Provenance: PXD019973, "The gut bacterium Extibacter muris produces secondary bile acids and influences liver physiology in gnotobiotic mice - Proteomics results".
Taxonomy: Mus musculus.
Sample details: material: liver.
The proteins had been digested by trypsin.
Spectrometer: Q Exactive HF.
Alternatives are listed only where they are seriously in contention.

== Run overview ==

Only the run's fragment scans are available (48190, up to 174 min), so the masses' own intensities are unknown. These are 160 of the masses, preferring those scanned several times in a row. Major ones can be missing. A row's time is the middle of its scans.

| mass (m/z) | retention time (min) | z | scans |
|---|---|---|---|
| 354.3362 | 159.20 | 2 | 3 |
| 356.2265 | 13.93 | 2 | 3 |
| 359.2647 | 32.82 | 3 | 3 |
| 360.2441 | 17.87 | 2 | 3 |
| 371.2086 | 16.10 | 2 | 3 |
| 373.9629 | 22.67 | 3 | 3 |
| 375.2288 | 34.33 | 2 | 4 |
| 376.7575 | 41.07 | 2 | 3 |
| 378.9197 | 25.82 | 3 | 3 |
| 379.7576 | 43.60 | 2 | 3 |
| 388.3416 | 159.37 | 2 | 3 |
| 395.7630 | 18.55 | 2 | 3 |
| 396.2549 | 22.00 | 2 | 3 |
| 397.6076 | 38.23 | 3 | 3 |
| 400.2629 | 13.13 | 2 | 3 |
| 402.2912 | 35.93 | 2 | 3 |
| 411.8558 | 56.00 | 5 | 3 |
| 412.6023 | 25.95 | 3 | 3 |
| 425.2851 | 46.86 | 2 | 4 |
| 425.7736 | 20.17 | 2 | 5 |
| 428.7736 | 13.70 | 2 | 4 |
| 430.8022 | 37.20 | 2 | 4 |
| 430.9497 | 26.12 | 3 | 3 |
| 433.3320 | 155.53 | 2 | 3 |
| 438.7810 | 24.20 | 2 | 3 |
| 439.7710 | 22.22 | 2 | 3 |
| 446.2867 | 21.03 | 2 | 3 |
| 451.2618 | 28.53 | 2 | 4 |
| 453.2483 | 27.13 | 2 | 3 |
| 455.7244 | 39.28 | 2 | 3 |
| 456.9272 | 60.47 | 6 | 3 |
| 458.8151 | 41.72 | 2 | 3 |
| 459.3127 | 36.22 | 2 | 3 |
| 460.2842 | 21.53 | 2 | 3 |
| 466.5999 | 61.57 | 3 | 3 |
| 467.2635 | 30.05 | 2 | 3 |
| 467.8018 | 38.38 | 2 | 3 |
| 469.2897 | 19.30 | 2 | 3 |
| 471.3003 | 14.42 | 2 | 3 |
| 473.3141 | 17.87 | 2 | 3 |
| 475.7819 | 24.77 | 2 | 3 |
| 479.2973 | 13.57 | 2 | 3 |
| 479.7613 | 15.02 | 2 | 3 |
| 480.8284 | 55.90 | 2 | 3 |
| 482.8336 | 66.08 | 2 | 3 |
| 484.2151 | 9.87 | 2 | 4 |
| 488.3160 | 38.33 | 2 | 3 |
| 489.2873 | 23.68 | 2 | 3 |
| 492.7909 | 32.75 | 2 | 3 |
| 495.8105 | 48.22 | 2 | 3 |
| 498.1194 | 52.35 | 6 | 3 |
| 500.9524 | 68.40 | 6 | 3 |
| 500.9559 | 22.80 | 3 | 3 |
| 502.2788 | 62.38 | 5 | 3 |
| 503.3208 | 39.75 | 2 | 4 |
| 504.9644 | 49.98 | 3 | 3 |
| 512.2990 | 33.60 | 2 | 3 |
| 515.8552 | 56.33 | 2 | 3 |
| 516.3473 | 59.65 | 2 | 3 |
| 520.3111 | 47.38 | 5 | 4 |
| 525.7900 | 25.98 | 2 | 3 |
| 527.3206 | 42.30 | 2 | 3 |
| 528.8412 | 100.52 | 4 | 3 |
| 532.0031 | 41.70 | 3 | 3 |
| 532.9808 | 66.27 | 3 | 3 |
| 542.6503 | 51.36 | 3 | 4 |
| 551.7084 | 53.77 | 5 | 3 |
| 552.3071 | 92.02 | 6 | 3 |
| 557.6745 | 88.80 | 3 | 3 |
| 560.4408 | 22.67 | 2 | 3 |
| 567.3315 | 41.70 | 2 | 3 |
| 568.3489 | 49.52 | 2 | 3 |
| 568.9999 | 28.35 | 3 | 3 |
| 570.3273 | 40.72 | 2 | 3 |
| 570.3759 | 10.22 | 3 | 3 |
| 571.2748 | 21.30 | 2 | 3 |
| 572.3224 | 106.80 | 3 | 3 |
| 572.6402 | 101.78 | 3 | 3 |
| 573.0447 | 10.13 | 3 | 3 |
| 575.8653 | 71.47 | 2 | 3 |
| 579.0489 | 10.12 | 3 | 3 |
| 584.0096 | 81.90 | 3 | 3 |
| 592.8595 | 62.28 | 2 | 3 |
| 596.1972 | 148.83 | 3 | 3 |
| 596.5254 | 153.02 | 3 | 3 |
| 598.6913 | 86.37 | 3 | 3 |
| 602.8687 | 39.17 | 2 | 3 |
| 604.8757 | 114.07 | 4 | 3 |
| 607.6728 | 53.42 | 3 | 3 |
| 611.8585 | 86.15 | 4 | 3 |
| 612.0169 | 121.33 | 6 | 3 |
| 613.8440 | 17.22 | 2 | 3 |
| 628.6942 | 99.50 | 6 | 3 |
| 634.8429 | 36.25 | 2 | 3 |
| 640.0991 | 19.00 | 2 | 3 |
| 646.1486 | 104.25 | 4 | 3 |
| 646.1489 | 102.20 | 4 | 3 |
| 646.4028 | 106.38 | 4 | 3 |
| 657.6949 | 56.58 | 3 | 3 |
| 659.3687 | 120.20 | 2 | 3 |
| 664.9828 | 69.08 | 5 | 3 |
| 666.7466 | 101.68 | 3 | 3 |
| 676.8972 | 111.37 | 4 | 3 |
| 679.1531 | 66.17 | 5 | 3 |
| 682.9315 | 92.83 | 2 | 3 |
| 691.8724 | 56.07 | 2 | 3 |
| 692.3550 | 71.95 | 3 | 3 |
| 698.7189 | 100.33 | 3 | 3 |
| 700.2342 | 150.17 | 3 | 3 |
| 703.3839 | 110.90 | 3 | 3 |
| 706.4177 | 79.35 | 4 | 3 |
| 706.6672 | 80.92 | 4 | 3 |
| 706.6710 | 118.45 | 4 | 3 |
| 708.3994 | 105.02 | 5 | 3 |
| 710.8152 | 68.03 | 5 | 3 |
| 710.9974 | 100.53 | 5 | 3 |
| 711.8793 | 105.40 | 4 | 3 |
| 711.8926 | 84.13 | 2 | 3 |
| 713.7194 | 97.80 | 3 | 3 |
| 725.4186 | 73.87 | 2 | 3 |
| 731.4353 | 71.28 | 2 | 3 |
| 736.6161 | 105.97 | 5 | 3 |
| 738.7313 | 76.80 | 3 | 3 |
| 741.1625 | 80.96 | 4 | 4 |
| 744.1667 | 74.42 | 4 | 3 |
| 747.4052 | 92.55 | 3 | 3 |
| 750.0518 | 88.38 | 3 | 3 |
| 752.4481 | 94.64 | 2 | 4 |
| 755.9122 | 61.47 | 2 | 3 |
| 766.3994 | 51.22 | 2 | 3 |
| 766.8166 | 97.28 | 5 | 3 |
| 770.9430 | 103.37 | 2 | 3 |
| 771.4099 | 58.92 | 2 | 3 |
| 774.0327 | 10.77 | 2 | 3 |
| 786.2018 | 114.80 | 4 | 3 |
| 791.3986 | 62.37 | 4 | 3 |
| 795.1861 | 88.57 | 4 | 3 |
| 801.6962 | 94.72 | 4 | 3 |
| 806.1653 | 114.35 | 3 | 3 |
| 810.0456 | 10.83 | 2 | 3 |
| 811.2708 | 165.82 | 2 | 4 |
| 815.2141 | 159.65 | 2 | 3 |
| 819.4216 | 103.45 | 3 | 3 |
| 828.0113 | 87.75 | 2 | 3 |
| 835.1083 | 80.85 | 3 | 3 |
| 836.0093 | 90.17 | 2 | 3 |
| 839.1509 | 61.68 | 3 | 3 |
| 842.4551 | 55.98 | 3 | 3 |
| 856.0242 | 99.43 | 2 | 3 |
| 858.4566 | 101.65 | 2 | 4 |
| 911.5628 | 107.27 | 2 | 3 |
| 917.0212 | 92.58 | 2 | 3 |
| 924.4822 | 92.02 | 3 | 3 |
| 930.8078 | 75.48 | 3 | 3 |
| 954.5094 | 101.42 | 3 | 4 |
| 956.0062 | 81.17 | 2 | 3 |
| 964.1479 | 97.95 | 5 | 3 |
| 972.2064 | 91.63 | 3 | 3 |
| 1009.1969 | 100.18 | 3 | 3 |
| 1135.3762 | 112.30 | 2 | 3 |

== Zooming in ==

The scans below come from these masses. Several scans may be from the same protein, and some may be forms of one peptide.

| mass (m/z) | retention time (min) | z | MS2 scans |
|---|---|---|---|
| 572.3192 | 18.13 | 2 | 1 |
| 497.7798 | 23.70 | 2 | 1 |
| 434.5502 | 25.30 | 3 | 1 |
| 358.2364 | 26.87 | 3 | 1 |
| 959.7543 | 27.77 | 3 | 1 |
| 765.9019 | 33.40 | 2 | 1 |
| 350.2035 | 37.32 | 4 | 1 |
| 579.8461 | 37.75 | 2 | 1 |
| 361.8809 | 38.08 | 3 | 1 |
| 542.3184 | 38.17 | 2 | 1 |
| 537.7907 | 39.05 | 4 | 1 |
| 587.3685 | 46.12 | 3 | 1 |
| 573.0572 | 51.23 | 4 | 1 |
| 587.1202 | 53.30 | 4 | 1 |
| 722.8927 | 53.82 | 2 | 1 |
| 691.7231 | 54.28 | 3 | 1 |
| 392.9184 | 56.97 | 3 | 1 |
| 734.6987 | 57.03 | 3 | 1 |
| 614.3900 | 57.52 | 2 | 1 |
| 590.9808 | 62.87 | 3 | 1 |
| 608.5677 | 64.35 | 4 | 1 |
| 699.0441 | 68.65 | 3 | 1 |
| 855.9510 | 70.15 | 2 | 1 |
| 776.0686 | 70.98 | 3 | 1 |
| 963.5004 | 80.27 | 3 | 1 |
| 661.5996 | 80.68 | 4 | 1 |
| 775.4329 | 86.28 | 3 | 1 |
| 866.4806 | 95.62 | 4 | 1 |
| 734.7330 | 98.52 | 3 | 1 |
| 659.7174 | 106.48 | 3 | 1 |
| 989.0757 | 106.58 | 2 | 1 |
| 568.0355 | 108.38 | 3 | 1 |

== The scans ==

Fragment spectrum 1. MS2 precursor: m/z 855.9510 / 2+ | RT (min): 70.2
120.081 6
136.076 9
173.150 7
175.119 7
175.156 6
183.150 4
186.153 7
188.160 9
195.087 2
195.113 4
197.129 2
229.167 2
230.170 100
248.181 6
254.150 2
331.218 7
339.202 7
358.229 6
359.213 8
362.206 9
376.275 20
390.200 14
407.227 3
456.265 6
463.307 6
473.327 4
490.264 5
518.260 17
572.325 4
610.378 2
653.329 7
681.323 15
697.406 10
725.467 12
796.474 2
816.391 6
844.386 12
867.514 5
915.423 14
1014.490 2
Candidate: [TMT6plex]-C[Carbamidomethyl]QYYAVSFSK[TMT6plex] (confidence 99%)
Matched peaks:
y1	376.275
y2	463.307
y3	610.378
y4	697.406
y5	796.474
y6	867.514
b1	390.200
b2	518.260
b3	681.323
b4	844.386
b5	915.423
b6	1014.490
a1	362.206
a2	490.264
a3	653.329
a4	816.391
immonium F	120.081
immonium Y	136.076
whole tag	230.170

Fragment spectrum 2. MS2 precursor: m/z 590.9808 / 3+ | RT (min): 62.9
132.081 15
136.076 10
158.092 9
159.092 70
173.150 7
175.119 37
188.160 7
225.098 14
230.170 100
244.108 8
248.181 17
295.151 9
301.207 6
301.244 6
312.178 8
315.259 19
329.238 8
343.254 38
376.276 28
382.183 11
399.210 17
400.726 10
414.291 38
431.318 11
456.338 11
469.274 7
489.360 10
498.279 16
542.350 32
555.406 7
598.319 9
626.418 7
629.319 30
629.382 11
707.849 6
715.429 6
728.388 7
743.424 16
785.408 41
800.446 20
Candidate: [TMT6plex]-LAQSNGWGVMVSHR (confidence 99%)
Matched peaks:
y1	175.119
y2	312.178
y3	399.210
y4	498.279
y5	629.319
y6	728.388
y7	785.408
b1	343.254
b2	414.291
b3	542.350
b4	629.382
b5	743.424
b6	800.446
y1-NH3	158.092
y2-NH3	295.151
y3-NH3	382.183
a1	315.259
a5	715.429
int SH	225.098
int GW	244.108
immonium W	159.092
whole tag	230.170

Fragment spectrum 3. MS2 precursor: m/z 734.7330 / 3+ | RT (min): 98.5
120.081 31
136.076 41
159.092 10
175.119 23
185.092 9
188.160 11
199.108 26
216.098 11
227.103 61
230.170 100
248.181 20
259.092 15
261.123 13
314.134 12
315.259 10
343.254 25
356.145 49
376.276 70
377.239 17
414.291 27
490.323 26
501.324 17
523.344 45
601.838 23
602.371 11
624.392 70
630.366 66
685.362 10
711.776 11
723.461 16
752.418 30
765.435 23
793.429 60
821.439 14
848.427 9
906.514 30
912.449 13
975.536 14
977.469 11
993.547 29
Candidate: [TMT6plex]-LASEYLSPEEMVTFK[TMT6plex] (confidence 99%)
Matched peaks:
y1	376.276
y2	523.344
y3	624.392
y4	723.461
b1	343.254
b2	414.291
b3	501.324
b4	630.366
b5	793.429
b6	906.514
b7	993.547
b7-H2O	975.536
a1	315.259
a4	602.371
a5	765.435
int SP	185.092
int PE-CO	199.108
int PE	227.103
int EE	259.092
int SPE	314.134
int PEE	356.145
immonium F	120.081
immonium Y	136.076
whole tag	230.170

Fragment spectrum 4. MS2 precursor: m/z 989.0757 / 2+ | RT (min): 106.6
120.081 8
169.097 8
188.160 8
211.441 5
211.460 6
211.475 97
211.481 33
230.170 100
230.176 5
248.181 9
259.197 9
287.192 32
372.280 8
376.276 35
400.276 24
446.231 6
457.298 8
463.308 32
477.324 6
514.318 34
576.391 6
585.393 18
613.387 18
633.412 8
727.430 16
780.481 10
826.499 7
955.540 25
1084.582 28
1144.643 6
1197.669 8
Candidate: [TMT6plex]-GLGGVNVEELFGISK[TMT6plex] (confidence 99%)
Matched peaks:
y1	376.276
y2	463.308
y3	576.391
y4	633.412
y5	780.481
b1	287.192
b2	400.276
b3	457.298
b4	514.318
b5	613.387
b6	727.430
b7	826.499
b8	955.540
b9	1084.582
b10	1197.669
a1	259.197
a2	372.280
a5	585.393
immonium F	120.081
whole tag	230.170

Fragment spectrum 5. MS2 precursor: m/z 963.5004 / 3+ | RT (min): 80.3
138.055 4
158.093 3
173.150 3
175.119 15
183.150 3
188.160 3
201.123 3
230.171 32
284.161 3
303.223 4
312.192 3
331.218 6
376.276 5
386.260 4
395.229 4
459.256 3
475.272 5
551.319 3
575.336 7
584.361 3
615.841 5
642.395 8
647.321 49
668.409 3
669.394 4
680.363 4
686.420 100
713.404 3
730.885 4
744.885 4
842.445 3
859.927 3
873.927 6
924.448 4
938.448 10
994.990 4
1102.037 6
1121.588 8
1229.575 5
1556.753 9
Candidate: [TMT6plex]-TGSGDPK[TMT6plex]EEEEEELVDPLTTVR (confidence 99%)
Matched peaks:
y1	175.119
y6	686.420
y17^2+	1121.588
b1	331.218
b3	475.272
b5	647.321
b7^2+	551.319
b8^2+	615.841
b9^2+	680.363
b10^2+	744.885
b12^2+	873.927
b13^2+	938.448
b14^2+	994.990
b16^2+	1102.037
y1-NH3	158.093
y4-NH3	459.256
y6-H2O	668.409
y6-NH3	669.394
a1	303.223
int TV	201.123
int PLT	312.192
int PK[TMT6plex]E	584.361
int PK[TMT6plex]EE	713.404
int PK[TMT6plex]EEE	842.445
whole tag	230.171

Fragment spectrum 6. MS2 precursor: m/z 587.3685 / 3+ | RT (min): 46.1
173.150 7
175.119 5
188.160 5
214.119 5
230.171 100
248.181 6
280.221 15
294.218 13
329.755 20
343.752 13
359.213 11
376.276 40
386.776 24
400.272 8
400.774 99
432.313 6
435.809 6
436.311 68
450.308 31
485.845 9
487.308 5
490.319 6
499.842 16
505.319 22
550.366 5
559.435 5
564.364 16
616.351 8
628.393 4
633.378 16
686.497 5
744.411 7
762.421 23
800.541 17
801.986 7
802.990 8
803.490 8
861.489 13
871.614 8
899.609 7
Candidate: [TMT6plex]-K[TMT6plex]VNVVEQEK[TMT6plex] (confidence 99%)
Matched peaks:
y1	376.276
y2	505.319
y3	633.378
y4	762.421
y5	861.489
b1^2+	294.218
b2	686.497
b2^2+	343.752
b3	800.541
b3^2+	400.774
b4	899.609
b4^2+	450.308
b5^2+	499.842
b6^2+	564.364
b7^2+	628.393
y2-H2O	487.308
y3-NH3	616.351
y4-H2O	744.411
a1	559.435
a4	871.614
int VN	214.119
whole tag	230.171

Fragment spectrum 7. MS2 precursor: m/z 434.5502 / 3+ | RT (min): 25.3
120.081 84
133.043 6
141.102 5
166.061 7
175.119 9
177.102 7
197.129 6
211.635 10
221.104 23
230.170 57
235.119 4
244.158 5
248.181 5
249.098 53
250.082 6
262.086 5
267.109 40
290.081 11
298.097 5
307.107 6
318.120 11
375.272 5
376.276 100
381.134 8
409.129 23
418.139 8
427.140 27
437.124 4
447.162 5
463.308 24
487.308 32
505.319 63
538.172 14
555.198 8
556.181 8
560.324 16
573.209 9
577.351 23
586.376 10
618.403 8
Candidate: EHC[Carbamidomethyl]EQLEK[TMT6plex] (confidence 99%)
Matched peaks:
y1	376.276
y2	505.319
y3	618.403
b2	267.109
b3	427.140
b4	556.181
y2-H2O	487.308
y2-H2O^2+	244.158
b2-H2O	249.098
b3-H2O	409.129
b4-H2O	538.172
int C[Carbamidomethyl]E-CO	262.086
int C[Carbamidomethyl]E	290.081
int HC[Carbamidomethyl]	298.097
int C[Carbamidomethyl]EQ	418.139
int HC[Carbamidomethyl]EQ	555.198
immonium C(cam)	133.043
whole tag	230.170

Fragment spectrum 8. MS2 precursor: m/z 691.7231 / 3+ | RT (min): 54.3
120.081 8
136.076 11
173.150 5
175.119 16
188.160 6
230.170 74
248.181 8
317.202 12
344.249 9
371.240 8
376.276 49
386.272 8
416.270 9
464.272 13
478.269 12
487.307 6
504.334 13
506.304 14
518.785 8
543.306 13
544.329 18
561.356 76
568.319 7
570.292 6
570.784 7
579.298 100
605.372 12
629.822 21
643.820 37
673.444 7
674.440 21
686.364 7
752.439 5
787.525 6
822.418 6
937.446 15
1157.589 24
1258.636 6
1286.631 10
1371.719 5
Candidate: [TMT6plex]-RHVFGESDELIGQK[TMT6plex] (confidence 99%)
Matched peaks:
y1	376.276
y2	504.334
y3	561.356
y4	674.440
y5	787.525
b1	386.272
b6^2+	478.269
b8	1157.589
b8^2+	579.298
b9	1286.631
b9^2+	643.820
y2-NH3	487.307
y3-NH3	544.329
b2-NH3	506.304
b3-NH3	605.372
b4-NH3	752.439
b8-H2O^2+	570.292
b8-NH3^2+	570.784
a9	1258.636
immonium F	120.081
whole tag	230.170

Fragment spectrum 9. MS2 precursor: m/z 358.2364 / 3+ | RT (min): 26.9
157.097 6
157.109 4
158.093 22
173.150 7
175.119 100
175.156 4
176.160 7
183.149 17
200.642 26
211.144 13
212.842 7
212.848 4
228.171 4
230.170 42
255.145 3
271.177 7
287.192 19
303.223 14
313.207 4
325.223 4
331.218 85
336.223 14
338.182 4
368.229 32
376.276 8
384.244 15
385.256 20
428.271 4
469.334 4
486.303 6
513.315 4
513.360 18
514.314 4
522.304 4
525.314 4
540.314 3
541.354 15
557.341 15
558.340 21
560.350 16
Candidate: [TMT6plex]-TPLISRR as its M+1 isotope (confidence 85%)
Matched peaks:
y1	175.119
b1	331.218
b2	428.271
b3	541.354
y1-H2O	157.109
y1-NH3	158.093
y2-H2O	313.207
y4-NH3	514.314
a1	303.223
a3	513.360
int PL-CO	183.149
int PL	211.144
whole tag	230.170

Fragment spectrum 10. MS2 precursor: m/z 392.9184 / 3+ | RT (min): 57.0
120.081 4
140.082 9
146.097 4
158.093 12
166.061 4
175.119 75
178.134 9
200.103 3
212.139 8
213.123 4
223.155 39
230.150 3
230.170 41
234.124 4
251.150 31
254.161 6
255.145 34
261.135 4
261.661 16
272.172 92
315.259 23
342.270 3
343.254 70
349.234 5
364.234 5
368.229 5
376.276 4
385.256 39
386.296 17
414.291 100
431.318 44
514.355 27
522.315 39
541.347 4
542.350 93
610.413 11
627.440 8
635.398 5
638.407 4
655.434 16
Candidate: [TMT6plex]-LAQIHIPR (confidence 99%)
Matched peaks:
y1	175.119
y2	272.172
y3	385.256
y4	522.315
y4^2+	261.661
y5	635.398
b1	343.254
b2	414.291
b3	542.350
b4	655.434
y1-NH3	158.093
y2-H2O	254.161
y2-NH3	255.145
y3-NH3	368.229
b4-NH3	638.407
a1	315.259
a2	386.296
a3	514.355
a4	627.440
int AQ	200.103
int IH-CO	223.155
int IH	251.150
int IHI	364.234
whole tag	230.170

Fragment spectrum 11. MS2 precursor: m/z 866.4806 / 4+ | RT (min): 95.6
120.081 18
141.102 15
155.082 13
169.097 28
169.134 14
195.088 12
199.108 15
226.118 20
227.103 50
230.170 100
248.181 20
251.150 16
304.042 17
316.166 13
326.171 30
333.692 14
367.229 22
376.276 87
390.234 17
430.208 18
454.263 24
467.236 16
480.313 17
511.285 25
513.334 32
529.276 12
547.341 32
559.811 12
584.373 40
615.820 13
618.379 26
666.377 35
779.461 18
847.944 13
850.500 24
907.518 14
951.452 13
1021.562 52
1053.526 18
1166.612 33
Candidate: [TMT6plex]-HIADLAGNPEVILPVPAFNVIN[Ammonia-loss]GGSHAGNK[TMT6plex] (confidence 35%)
Matched peaks:
y1	376.276
y3	547.341
y4	618.379
y9	1053.526
y10	1166.612
y15^2+	847.944
b1	367.229
b2	480.313
b4	666.377
b4^2+	333.692
b5	779.461
b5^2+	390.234
b6	850.500
b7	907.518
b7^2+	454.263
b8	1021.562
b8^2+	511.285
b9^2+	559.811
b10-NH3^2+	615.820
int PA-CO	141.102
int PA	169.097
int PE-CO	199.108
int PE	227.103
int PAF	316.166
int PEV	326.171
int PAFN	430.208
int PAFNV	529.276
immonium F	120.081
whole tag	230.170

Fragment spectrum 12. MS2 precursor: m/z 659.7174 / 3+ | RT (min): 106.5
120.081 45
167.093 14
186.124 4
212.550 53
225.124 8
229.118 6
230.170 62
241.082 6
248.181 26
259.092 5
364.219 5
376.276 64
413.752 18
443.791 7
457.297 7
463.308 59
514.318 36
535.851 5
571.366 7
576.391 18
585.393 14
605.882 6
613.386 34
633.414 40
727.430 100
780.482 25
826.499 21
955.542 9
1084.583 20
Same neutral mass as scan 4, at another charge and at about the same time. Shared peaks include scan 4's b7, b8, b9, y1, y2, y3, y4 and y5.
Candidate: [TMT6plex]-GLGGVNVEELFGISK[TMT6plex] (confidence 99%)
Matched peaks:
y1	376.276
y2	463.308
y3	576.391
y4	633.414
y5	780.482
b3	457.297
b4	514.318
b5	613.386
b6	727.430
b7	826.499
b8	955.542
b9	1084.583
a5	585.393
int VE	229.118
int EE-H2O	241.082
int EE	259.092
immonium F	120.081
whole tag	230.170

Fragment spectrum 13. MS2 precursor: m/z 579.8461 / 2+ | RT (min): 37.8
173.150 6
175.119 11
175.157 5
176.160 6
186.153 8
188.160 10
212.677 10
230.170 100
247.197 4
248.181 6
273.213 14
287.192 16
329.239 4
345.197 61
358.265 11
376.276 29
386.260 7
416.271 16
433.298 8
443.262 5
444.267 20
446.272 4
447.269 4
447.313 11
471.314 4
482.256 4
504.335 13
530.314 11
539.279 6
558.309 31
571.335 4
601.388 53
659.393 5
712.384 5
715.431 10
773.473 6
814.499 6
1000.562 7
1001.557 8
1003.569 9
Candidate: [TMT6plex]-DVNPGAK[TMT6plex] (confidence 99%)
Matched peaks:
y1	376.276
y2	447.313
y3	504.335
y4	601.388
y5	715.431
y6	814.499
b1	345.197
b2	444.267
b3	558.309
b5	712.384
y1-H2O	358.265
a2	416.271
a3	530.314
precursor-NH3^2+	571.335
whole tag	230.170

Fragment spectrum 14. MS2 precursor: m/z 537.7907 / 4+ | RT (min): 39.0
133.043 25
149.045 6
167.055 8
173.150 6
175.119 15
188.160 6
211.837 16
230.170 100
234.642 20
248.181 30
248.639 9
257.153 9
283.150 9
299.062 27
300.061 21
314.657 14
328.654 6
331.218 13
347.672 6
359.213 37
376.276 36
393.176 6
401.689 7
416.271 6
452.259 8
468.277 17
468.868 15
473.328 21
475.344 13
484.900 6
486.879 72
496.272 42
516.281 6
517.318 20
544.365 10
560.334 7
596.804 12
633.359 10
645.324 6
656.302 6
Candidate: [TMT6plex]-EHC[Carbamidomethyl]EQ[Deamidated]LEK[TMT6plex]C[Carbamidomethyl]VK[TMT6plex] (confidence 75%); alternatively [TMT6plex]-EHC[Carbamidomethyl]EQLEK[TMT6plex]C[Carbamidomethyl]VK[TMT6plex] as its M+1 isotope (confidence 10%)
Matched peaks (top candidate):
y1	376.276
y2	475.344
b1	359.213
b2	496.272
b2^2+	248.639
b3	656.302
b3^2+	328.654
b4^2+	393.176
a1	331.218
a2	468.277
immonium C(cam)	133.043
whole tag	230.170

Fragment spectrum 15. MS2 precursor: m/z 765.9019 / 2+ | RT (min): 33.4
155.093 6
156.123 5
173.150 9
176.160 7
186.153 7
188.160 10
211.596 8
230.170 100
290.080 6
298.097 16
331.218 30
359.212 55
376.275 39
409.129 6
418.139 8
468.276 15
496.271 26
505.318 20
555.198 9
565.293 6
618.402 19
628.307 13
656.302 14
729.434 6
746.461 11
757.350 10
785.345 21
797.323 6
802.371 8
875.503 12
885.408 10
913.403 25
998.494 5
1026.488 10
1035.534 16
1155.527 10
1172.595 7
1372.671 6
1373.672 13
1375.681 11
Relative to scan 7, the neutral mass is about 229.16 Da heavier. Recurring here: scan 7's y1, y2 and y3. Moved by the same mass: that scan's b2 to 496.271, b3 to 656.302, b4 to 785.345.
Candidate: [TMT6plex]-EHC[Carbamidomethyl]EQLEK[TMT6plex] (confidence 99%)
Matched peaks:
y1	376.275
y2	505.318
y3	618.402
y4	746.461
y5	875.503
y6	1035.534
y7	1172.595
b1	359.212
b2	496.271
b3	656.302
b4	785.345
b5	913.403
b6	1026.488
b7	1155.527
y4-NH3	729.434
a1	331.218
a2	468.276
a3	628.307
a4	757.350
a5	885.408
a6	998.494
int C[Carbamidomethyl]E	290.080
int HC[Carbamidomethyl]	298.097
int C[Carbamidomethyl]EQ	418.139
int HC[Carbamidomethyl]EQ	555.198
whole tag	230.170

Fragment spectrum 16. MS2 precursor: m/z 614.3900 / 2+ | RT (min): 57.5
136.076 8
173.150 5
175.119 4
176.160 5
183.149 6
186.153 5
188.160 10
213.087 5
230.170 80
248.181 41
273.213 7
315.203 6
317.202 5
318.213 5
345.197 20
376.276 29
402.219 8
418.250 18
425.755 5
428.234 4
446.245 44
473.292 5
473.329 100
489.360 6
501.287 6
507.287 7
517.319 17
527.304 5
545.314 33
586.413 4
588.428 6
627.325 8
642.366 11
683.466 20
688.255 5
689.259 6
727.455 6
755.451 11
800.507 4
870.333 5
Candidate: [TMT6plex]-DTVPIPK[TMT6plex] (confidence 99%)
Matched peaks:
y1	376.276
y2	473.329
y3	586.413
y4	683.466
b1	345.197
b2	446.245
b3	545.314
b4	642.366
b5	755.451
b2-H2O	428.234
b3-H2O	527.304
a1	317.202
a2	418.250
a3	517.319
a5	727.455
whole tag	230.170

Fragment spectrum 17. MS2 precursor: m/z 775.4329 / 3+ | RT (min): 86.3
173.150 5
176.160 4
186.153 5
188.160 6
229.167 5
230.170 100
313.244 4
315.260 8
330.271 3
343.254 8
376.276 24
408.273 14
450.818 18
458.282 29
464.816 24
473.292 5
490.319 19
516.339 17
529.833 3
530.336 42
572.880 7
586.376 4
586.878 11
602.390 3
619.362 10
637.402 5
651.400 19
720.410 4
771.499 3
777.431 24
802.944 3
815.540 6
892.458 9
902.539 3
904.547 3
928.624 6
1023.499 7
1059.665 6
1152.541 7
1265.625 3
Candidate: [TMT6plex]-IDK[TMT6plex]LMIEMDGTENK[TMT6plex] (confidence 99%)
Matched peaks:
y1	376.276
y2	490.319
y3	619.362
y4	720.410
y5	777.431
y6	892.458
y7	1023.499
y8	1152.541
y9	1265.625
b1	343.254
b2	458.282
b3	815.540
b3^2+	408.273
b4	928.624
b4^2+	464.816
b5	1059.665
b5^2+	530.336
b6^2+	586.878
b7^2+	651.400
b10^2+	802.944
y2-NH3	473.292
a1	315.260
int DK[TMT6plex]L	586.376
int K[TMT6plex]LM	602.390
whole tag	230.170

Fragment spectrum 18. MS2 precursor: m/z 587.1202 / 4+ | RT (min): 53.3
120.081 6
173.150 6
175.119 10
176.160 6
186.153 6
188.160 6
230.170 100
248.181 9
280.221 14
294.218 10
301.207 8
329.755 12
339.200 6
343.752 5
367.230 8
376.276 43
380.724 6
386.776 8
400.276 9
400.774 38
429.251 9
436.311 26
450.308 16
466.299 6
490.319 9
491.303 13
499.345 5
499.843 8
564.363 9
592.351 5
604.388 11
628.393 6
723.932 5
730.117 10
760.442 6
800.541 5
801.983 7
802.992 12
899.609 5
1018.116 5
Relative to scan 6, the neutral mass is about 585.37 Da heavier. The peaks in common include scan 6's b3, b3^2+, b4, b4^2+, b5^2+, b6^2+, b7^2+ and y1.
Candidate: [TMT6plex]-K[TMT6plex]VNVVEQEK[TMT6plex]IDK[TMT6plex] (confidence 99%)
Matched peaks:
y1	376.276
y2	491.303
y3	604.388
y8^2+	723.932
b1^2+	294.218
b2^2+	343.752
b3	800.541
b3^2+	400.774
b4	899.609
b4^2+	450.308
b5^2+	499.843
b6^2+	564.363
b7^2+	628.393
whole tag	230.170

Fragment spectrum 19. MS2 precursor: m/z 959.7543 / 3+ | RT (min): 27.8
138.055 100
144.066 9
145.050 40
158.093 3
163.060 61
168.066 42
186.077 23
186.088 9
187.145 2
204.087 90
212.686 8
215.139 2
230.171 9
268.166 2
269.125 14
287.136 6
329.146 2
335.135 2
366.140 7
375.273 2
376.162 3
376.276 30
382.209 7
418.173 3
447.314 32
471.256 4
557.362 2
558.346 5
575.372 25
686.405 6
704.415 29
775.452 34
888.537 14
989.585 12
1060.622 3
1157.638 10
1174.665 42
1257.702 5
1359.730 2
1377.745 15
Candidate: not identified

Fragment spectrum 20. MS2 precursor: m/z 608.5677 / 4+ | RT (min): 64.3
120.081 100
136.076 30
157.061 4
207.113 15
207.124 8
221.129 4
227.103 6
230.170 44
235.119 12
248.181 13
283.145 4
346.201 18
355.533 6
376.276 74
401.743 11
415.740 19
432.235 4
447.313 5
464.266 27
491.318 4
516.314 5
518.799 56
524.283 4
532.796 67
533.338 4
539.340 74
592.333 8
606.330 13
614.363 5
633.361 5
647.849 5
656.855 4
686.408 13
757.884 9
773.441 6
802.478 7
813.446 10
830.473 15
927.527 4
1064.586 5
Candidate: [TMT6plex]-FRPAEPHFTSDGSSFYK[TMT6plex] (confidence 99%)
Matched peaks:
y1	376.276
y2	539.340
y3	686.408
y4	773.441
b2	533.338
b5	830.473
b5^2+	415.740
b6	927.527
b6^2+	464.266
b7	1064.586
b7^2+	532.796
b7^3+	355.533
b8^2+	606.330
b9^2+	656.855
b11^2+	757.884
b2-NH3	516.314
b5-NH3	813.446
b7-NH3^2+	524.283
b9-H2O^2+	647.849
a5	802.478
int PH-CO	207.124
int EP	227.103
int PH	235.119
immonium F	120.081
immonium Y	136.076
whole tag	230.170

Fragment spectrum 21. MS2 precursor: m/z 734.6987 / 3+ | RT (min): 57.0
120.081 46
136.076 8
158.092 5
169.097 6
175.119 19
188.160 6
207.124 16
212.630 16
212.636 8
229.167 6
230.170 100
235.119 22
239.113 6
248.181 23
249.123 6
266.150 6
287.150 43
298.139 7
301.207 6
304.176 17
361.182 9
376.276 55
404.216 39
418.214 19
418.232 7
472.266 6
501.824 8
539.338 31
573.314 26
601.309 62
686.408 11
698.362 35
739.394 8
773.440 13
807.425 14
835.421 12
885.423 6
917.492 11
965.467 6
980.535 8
Compared with scan 20, the neutral mass is about 229.17 Da lighter. The peaks in common include that scan's y1, y2, y3 and y4. Moved by the same mass, divided by the ion's charge: scan 20's b2 to 304.176, b5 to 601.309, b6 to 698.362, b7 to 835.421, b7^2+ to 418.214.
Candidate: FRPAEPHFTSDGSSFYK[TMT6plex] (confidence 99%)
Matched peaks:
y1	376.276
y2	539.338
y3	686.408
y4	773.440
y6	917.492
b2	304.176
b4	472.266
b5	601.309
b6	698.362
b7	835.421
b7^2+	418.214
b2-NH3	287.150
b8-NH3	965.467
a5	573.314
a7	807.425
int PA	169.097
int PH-CO	207.124
int PH	235.119
int FT	249.123
int PAE	298.139
immonium F	120.081
immonium Y	136.076
whole tag	230.170

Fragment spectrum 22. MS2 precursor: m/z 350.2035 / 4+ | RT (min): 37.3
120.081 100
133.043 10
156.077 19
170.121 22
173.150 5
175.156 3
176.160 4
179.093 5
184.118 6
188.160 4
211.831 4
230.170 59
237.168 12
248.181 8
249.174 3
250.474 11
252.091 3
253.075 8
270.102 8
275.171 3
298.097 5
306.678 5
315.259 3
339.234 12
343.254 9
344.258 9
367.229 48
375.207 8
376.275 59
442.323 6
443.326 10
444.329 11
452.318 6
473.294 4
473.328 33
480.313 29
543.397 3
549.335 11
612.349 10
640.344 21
Candidate: [TMT6plex]-HIC[Carbamidomethyl]HFPK[TMT6plex] as its M+1 isotope (confidence 95%)
Matched peaks:
y1	376.275
y2	473.328
y2^2+	237.168
b1	367.229
b1^2+	184.118
b2	480.313
b3	640.344
a1	339.234
a2	452.318
a3	612.349
int C[Carbamidomethyl]H-CO	270.102
int C[Carbamidomethyl]H	298.097
immonium F	120.081
immonium C(cam)	133.043
whole tag	230.170

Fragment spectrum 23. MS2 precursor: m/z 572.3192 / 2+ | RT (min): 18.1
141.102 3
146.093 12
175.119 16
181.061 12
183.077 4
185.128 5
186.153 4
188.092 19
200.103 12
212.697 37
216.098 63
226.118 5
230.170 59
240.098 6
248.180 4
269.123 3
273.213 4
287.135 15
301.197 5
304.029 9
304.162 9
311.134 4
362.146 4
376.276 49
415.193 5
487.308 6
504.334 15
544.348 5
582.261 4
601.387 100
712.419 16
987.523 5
Candidate: SQAQQPQK[TMT6plex] (confidence 99%)
Matched peaks:
y1	376.276
y2	504.334
y3	601.387
b2	216.098
b3	287.135
b4	415.193
y2-NH3	487.308
y4-NH3	712.419
b3-H2O	269.123
int QA	200.103
int QP	226.118
whole tag	230.170

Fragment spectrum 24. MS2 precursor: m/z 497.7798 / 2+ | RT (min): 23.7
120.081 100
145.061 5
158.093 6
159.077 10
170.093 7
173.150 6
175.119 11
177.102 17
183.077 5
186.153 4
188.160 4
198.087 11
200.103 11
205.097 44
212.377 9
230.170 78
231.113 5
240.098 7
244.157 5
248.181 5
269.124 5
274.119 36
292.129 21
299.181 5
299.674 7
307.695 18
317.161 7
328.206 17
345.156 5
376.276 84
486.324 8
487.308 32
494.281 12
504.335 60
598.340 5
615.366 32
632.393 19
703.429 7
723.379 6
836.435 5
Candidate: FGSAQQK[TMT6plex] (confidence 99%)
Matched peaks:
y1	376.276
y2	504.335
y3	632.393
y4	703.429
b2	205.097
b3	292.129
y2-H2O	486.324
y2-NH3	487.308
y3-NH3	615.366
b3-H2O	274.119
b4-H2O	345.156
a2	177.102
int GS	145.061
int SA	159.077
int AQ	200.103
immonium F	120.081
whole tag	230.170

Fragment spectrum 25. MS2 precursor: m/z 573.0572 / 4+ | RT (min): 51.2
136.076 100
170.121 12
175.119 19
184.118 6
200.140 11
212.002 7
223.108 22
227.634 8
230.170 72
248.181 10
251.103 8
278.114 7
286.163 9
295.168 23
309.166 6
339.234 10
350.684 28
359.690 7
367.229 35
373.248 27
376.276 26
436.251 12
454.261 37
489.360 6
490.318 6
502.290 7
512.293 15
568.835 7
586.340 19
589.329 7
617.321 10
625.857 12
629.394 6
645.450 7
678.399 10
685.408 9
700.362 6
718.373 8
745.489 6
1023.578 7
Candidate: [TMT6plex]-HSYTASYNIYDVNK[TMT6plex]R (confidence 99%)
Matched peaks:
y1	175.119
y4	745.489
y4^2+	373.248
y6	1023.578
y6^2+	512.293
y7^2+	568.835
y8^2+	625.857
b1	367.229
b1^2+	184.118
b2	454.261
b2^2+	227.634
b3	617.321
b3^2+	309.166
b4	718.373
b4^2+	359.690
y3-NH3	629.394
b2-H2O	436.251
b4-H2O	700.362
b4-H2O^2+	350.684
a1	339.234
a3	589.329
int SY-CO	223.108
int SY	251.103
int YN	278.114
immonium Y	136.076
whole tag	230.170

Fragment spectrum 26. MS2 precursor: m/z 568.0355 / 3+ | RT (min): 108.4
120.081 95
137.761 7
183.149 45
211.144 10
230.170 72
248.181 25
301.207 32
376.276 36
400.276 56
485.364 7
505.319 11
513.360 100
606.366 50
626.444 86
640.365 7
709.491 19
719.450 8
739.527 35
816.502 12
Candidate: [TMT6plex]-AVLLLFPITEK[TMT6plex] (confidence 99%)
Matched peaks:
y1	376.276
y2	505.319
y3	606.366
y4	719.450
y5	816.502
b1	301.207
b2	400.276
b3	513.360
b4	626.444
b5	739.527
a3	485.364
int PI-CO	183.149
int PI	211.144
immonium F	120.081
whole tag	230.170

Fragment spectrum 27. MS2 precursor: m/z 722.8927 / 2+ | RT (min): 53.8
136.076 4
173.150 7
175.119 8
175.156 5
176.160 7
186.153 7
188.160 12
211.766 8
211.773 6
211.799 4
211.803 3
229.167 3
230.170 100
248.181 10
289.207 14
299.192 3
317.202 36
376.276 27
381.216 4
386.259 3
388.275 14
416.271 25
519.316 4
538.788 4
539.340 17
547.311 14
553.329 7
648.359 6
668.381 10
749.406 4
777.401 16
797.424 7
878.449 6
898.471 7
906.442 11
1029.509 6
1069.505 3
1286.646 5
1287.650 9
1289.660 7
Candidate: [TMT6plex]-SVMTEEYK[TMT6plex] (confidence 99%)
Matched peaks:
y1	376.276
y2	539.340
y3	668.381
y4	797.424
y5	898.471
y6	1029.509
b1	317.202
b2	416.271
b3	547.311
b4	648.359
b5	777.401
b6	906.442
b7	1069.505
a1	289.207
a2	388.275
a3	519.316
a5	749.406
a6	878.449
immonium Y	136.076
whole tag	230.170

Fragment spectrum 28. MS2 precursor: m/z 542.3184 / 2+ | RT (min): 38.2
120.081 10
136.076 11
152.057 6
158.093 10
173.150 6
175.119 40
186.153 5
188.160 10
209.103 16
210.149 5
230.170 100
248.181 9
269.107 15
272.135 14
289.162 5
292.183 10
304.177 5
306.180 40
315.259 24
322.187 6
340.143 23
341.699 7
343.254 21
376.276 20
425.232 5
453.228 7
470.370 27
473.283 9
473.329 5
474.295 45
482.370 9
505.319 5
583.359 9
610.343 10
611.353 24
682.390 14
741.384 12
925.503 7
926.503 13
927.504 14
Candidate: [TMT6plex]-IMHAINR (confidence 99%)
Matched peaks:
y1	175.119
y2	289.162
y4	473.283
y5	610.343
y6	741.384
b1	343.254
b2	474.295
b3	611.353
b4	682.390
b4^2+	341.699
y1-NH3	158.093
y2-NH3	272.135
a1	315.259
a3	583.359
int HAI	322.187
int MHA	340.143
int MHAI	453.228
whole tag	230.170

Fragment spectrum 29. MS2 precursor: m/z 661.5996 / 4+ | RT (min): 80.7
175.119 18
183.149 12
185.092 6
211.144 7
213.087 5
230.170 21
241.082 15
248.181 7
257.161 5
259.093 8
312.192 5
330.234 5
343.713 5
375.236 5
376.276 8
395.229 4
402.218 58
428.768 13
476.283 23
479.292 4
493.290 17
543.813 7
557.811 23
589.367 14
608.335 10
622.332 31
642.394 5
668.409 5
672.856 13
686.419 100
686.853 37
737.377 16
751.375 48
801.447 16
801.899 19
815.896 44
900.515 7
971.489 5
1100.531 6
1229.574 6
Against scan 5, the neutral mass is about 245.11 Da lighter. Shared peaks include that scan's y1 and y6. Moved by the same mass, divided by the ion's charge: scan 5's b5 to 402.218 (b2 here), b7^2+ to 428.768 (b4^2+ here), b8^2+ to 493.290 (b5^2+ here), b9^2+ to 557.811 (b6^2+ here), b10^2+ to 622.332 (b7^2+ here).
Candidate: [TMT6plex]-GDPK[TMT6plex]EEEEEELVDPLTTVR (confidence 99%)
Matched peaks:
y1	175.119
y3	375.236
y4	476.283
y5	589.367
y6	686.419
y6^2+	343.713
y7	801.447
y8	900.515
b2	402.218
b4^2+	428.768
b5^2+	493.290
b6^2+	557.811
b7^2+	622.332
b8^2+	686.853
b9^2+	751.375
b10^2+	815.896
y2-NH3	257.161
y6-H2O	668.409
int PL-CO	183.149
int DP-CO	185.092
int PL	211.144
int DP	213.087
int EE-H2O	241.082
int EE	259.093
int PLT	312.192
int PK[TMT6plex]EEEE	971.489
whole tag	230.170

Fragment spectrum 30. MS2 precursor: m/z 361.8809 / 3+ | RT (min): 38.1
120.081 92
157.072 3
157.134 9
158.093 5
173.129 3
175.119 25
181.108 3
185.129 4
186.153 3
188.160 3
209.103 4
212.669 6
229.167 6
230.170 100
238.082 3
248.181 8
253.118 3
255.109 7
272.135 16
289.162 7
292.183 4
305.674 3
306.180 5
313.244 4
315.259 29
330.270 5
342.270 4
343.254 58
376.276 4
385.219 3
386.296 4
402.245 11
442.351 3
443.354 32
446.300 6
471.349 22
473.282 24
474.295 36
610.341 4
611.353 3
Same neutral mass as scan 28, in a different charge state and at about the same time. Shared peaks include that scan's b1, b2, b3, y1, y2, y4 and y5.
Candidate: [TMT6plex]-IMHAINR (confidence 99%)
Matched peaks:
y1	175.119
y2	289.162
y3	402.245
y4	473.282
y5	610.341
y5^2+	305.674
b1	343.254
b2	474.295
b3	611.353
b3^2+	306.180
y1-NH3	158.093
y2-NH3	272.135
y3-NH3	385.219
a1	315.259
a2	446.300
int AI-CO	157.134
int HA-CO	181.108
int AI	185.129
int HA	209.103
whole tag	230.170

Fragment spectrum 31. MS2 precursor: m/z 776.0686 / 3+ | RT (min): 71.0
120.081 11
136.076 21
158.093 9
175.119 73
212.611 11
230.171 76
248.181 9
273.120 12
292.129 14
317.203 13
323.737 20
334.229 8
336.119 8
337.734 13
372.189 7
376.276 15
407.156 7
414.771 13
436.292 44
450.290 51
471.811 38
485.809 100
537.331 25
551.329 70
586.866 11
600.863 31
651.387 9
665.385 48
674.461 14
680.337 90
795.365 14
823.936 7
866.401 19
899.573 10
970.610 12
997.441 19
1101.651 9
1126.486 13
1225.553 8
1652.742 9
Candidate: [TMT6plex]-SK[TMT6plex]PGAAMVEMADGYAVDR (confidence 99%)
Matched peaks:
y1	175.119
y6	680.337
y7	795.365
y8	866.401
y9	997.441
y10	1126.486
y11	1225.553
y16	1652.742
b1	317.203
b2	674.461
b2^2+	337.734
b4^2+	414.771
b5	899.573
b5^2+	450.290
b6	970.610
b6^2+	485.809
b7	1101.651
b7^2+	551.329
b8^2+	600.863
b9^2+	665.385
b12^2+	823.936
y1-NH3	158.093
y2-NH3	273.120
y3-NH3	372.189
int GYA	292.129
int DGY	336.119
int ADGY	407.156
immonium Y	136.076
whole tag	230.171

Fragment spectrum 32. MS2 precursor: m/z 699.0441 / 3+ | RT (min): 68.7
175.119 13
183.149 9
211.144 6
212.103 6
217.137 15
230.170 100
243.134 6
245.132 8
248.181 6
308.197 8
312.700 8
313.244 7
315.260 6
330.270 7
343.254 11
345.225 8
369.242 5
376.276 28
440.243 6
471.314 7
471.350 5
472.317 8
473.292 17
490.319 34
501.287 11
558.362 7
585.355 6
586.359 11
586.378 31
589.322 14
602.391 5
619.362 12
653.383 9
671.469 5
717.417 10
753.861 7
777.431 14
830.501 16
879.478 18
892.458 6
Compared with scan 17, this peptide measures about 229.17 Da lighter. Shared peaks include that scan's y1, y2, y3, y5 and y6. Shifted by that mass: scan 17's b3 to 586.378, b5 to 830.501.
Candidate: IDK[TMT6plex]LMIEMDGTENK[TMT6plex] (confidence 98%)
Matched peaks:
y1	376.276
y2	490.319
y3	619.362
y5	777.431
y6	892.458
b3	586.378
b5	830.501
y2-NH3	473.292
int K[TMT6plex]LM	602.391
int DK[TMT6plex]LM	717.417
whole tag	230.170

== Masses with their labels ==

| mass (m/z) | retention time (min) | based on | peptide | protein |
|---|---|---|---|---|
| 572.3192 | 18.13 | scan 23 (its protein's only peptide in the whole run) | SQAQQPQK[TMT6plex] | Lsm12 (rests on one peptide) |
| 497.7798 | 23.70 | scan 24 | FGSAQQK[TMT6plex] | Acads |
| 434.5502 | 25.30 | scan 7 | EHC[Carbamidomethyl]EQLEK[TMT6plex] | Uqcrh |
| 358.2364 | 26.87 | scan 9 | [TMT6plex]-TPLISRR as its M+1 isotope | Srrm2 |
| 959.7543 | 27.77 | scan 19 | unknown | - |
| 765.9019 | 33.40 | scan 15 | [TMT6plex]-EHC[Carbamidomethyl]EQLEK[TMT6plex] | Uqcrh |
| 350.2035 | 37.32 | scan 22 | [TMT6plex]-HIC[Carbamidomethyl]HFPK[TMT6plex] as its M+1 isotope | Dpp4 |
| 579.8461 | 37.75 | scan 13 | [TMT6plex]-DVNPGAK[TMT6plex] | Srrm2 |
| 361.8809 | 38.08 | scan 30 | [TMT6plex]-IMHAINR | Dpp4 |
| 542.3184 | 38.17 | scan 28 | [TMT6plex]-IMHAINR | Dpp4 |
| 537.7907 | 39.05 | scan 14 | [TMT6plex]-EHC[Carbamidomethyl]EQ[Deamidated]LEK[TMT6plex]C[Carbamidomethyl]VK[TMT6plex] (uncertain) | Uqcrh |
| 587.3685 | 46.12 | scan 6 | [TMT6plex]-K[TMT6plex]VNVVEQEK[TMT6plex] | Eno1 |
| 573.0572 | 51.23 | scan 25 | [TMT6plex]-HSYTASYNIYDVNK[TMT6plex]R | Dpp4 |
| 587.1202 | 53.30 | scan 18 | [TMT6plex]-K[TMT6plex]VNVVEQEK[TMT6plex]IDK[TMT6plex] | Eno1 |
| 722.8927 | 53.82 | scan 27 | [TMT6plex]-SVMTEEYK[TMT6plex] | Fubp1 |
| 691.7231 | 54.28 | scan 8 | [TMT6plex]-RHVFGESDELIGQK[TMT6plex] | Tpi1 |
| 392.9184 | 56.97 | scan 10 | [TMT6plex]-LAQIHIPR | Serpina1e |
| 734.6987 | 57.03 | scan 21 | FRPAEPHFTSDGSSFYK[TMT6plex] | Dpp4 |
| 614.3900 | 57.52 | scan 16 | [TMT6plex]-DTVPIPK[TMT6plex] | Pck1 |
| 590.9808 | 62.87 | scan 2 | [TMT6plex]-LAQSNGWGVMVSHR | Eno1 (or a close relative) |
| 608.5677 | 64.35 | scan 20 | [TMT6plex]-FRPAEPHFTSDGSSFYK[TMT6plex] | Dpp4 |
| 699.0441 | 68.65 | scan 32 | IDK[TMT6plex]LMIEMDGTENK[TMT6plex] | Eno1 |
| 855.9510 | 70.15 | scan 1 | [TMT6plex]-C[Carbamidomethyl]QYYAVSFSK[TMT6plex] | Dpp4 |
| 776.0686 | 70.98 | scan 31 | [TMT6plex]-SK[TMT6plex]PGAAMVEMADGYAVDR | Hnrnpl |
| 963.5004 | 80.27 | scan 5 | [TMT6plex]-TGSGDPK[TMT6plex]EEEEEELVDPLTTVR | Uqcrh |
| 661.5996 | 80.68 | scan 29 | [TMT6plex]-GDPK[TMT6plex]EEEEEELVDPLTTVR | Uqcrh |
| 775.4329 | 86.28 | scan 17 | [TMT6plex]-IDK[TMT6plex]LMIEMDGTENK[TMT6plex] | Eno1 |
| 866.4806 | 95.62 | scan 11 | [TMT6plex]-HIADLAGNPEVILPVPAFNVIN[Ammonia-loss]GGSHAGNK[TMT6plex] (only a guess) | Eno1, if the peptide is right |
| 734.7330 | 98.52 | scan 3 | [TMT6plex]-LASEYLSPEEMVTFK[TMT6plex] | Sart1 |
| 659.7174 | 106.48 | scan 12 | [TMT6plex]-GLGGVNVEELFGISK[TMT6plex] | Pck1 |
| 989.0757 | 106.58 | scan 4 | [TMT6plex]-GLGGVNVEELFGISK[TMT6plex] | Pck1 |
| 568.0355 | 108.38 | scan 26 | [TMT6plex]-AVLLLFPITEK[TMT6plex] | Uchl3 (or a close relative) |

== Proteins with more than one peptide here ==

- Scans 1, 20, 21, 22, 25, 28 and 30: 5 peptides of Dipeptidyl peptidase 4 (Dpp4, P28843). These scans cover residues 120-134, 351-367, 377-383, 448-457 and 584-590 of its 760 residues.
- Scans 2, 6, 17, 18 and 32: 4 peptides of Alpha-enolase (Eno1, P17182). These scans cover residues 81-103 and 359-372 of its 434 residues. 1 of the peptides could also come from a close relative. Scan 11 may belong here too.
- Scans 4, 12 and 16: 2 peptides of Phosphoenolpyruvate carboxykinase, cytosolic [GTP] (Pck1, Q9Z2V4). These scans cover residues 101-107 and 568-582 of its 622 residues.
- Scans 5, 7, 14, 15 and 29: 4 peptides of Cytochrome b-c1 complex subunit 6, mitochondrial (Uqcrh, P99028). These scans cover residues 11-43 of its 89 residues.
- Scans 9 and 13: 2 peptides of Serine/arginine repetitive matrix protein 2 (Srrm2, Q8BTI8). These scans cover residues 102-108 and 1836-1842 of its 2703 residues.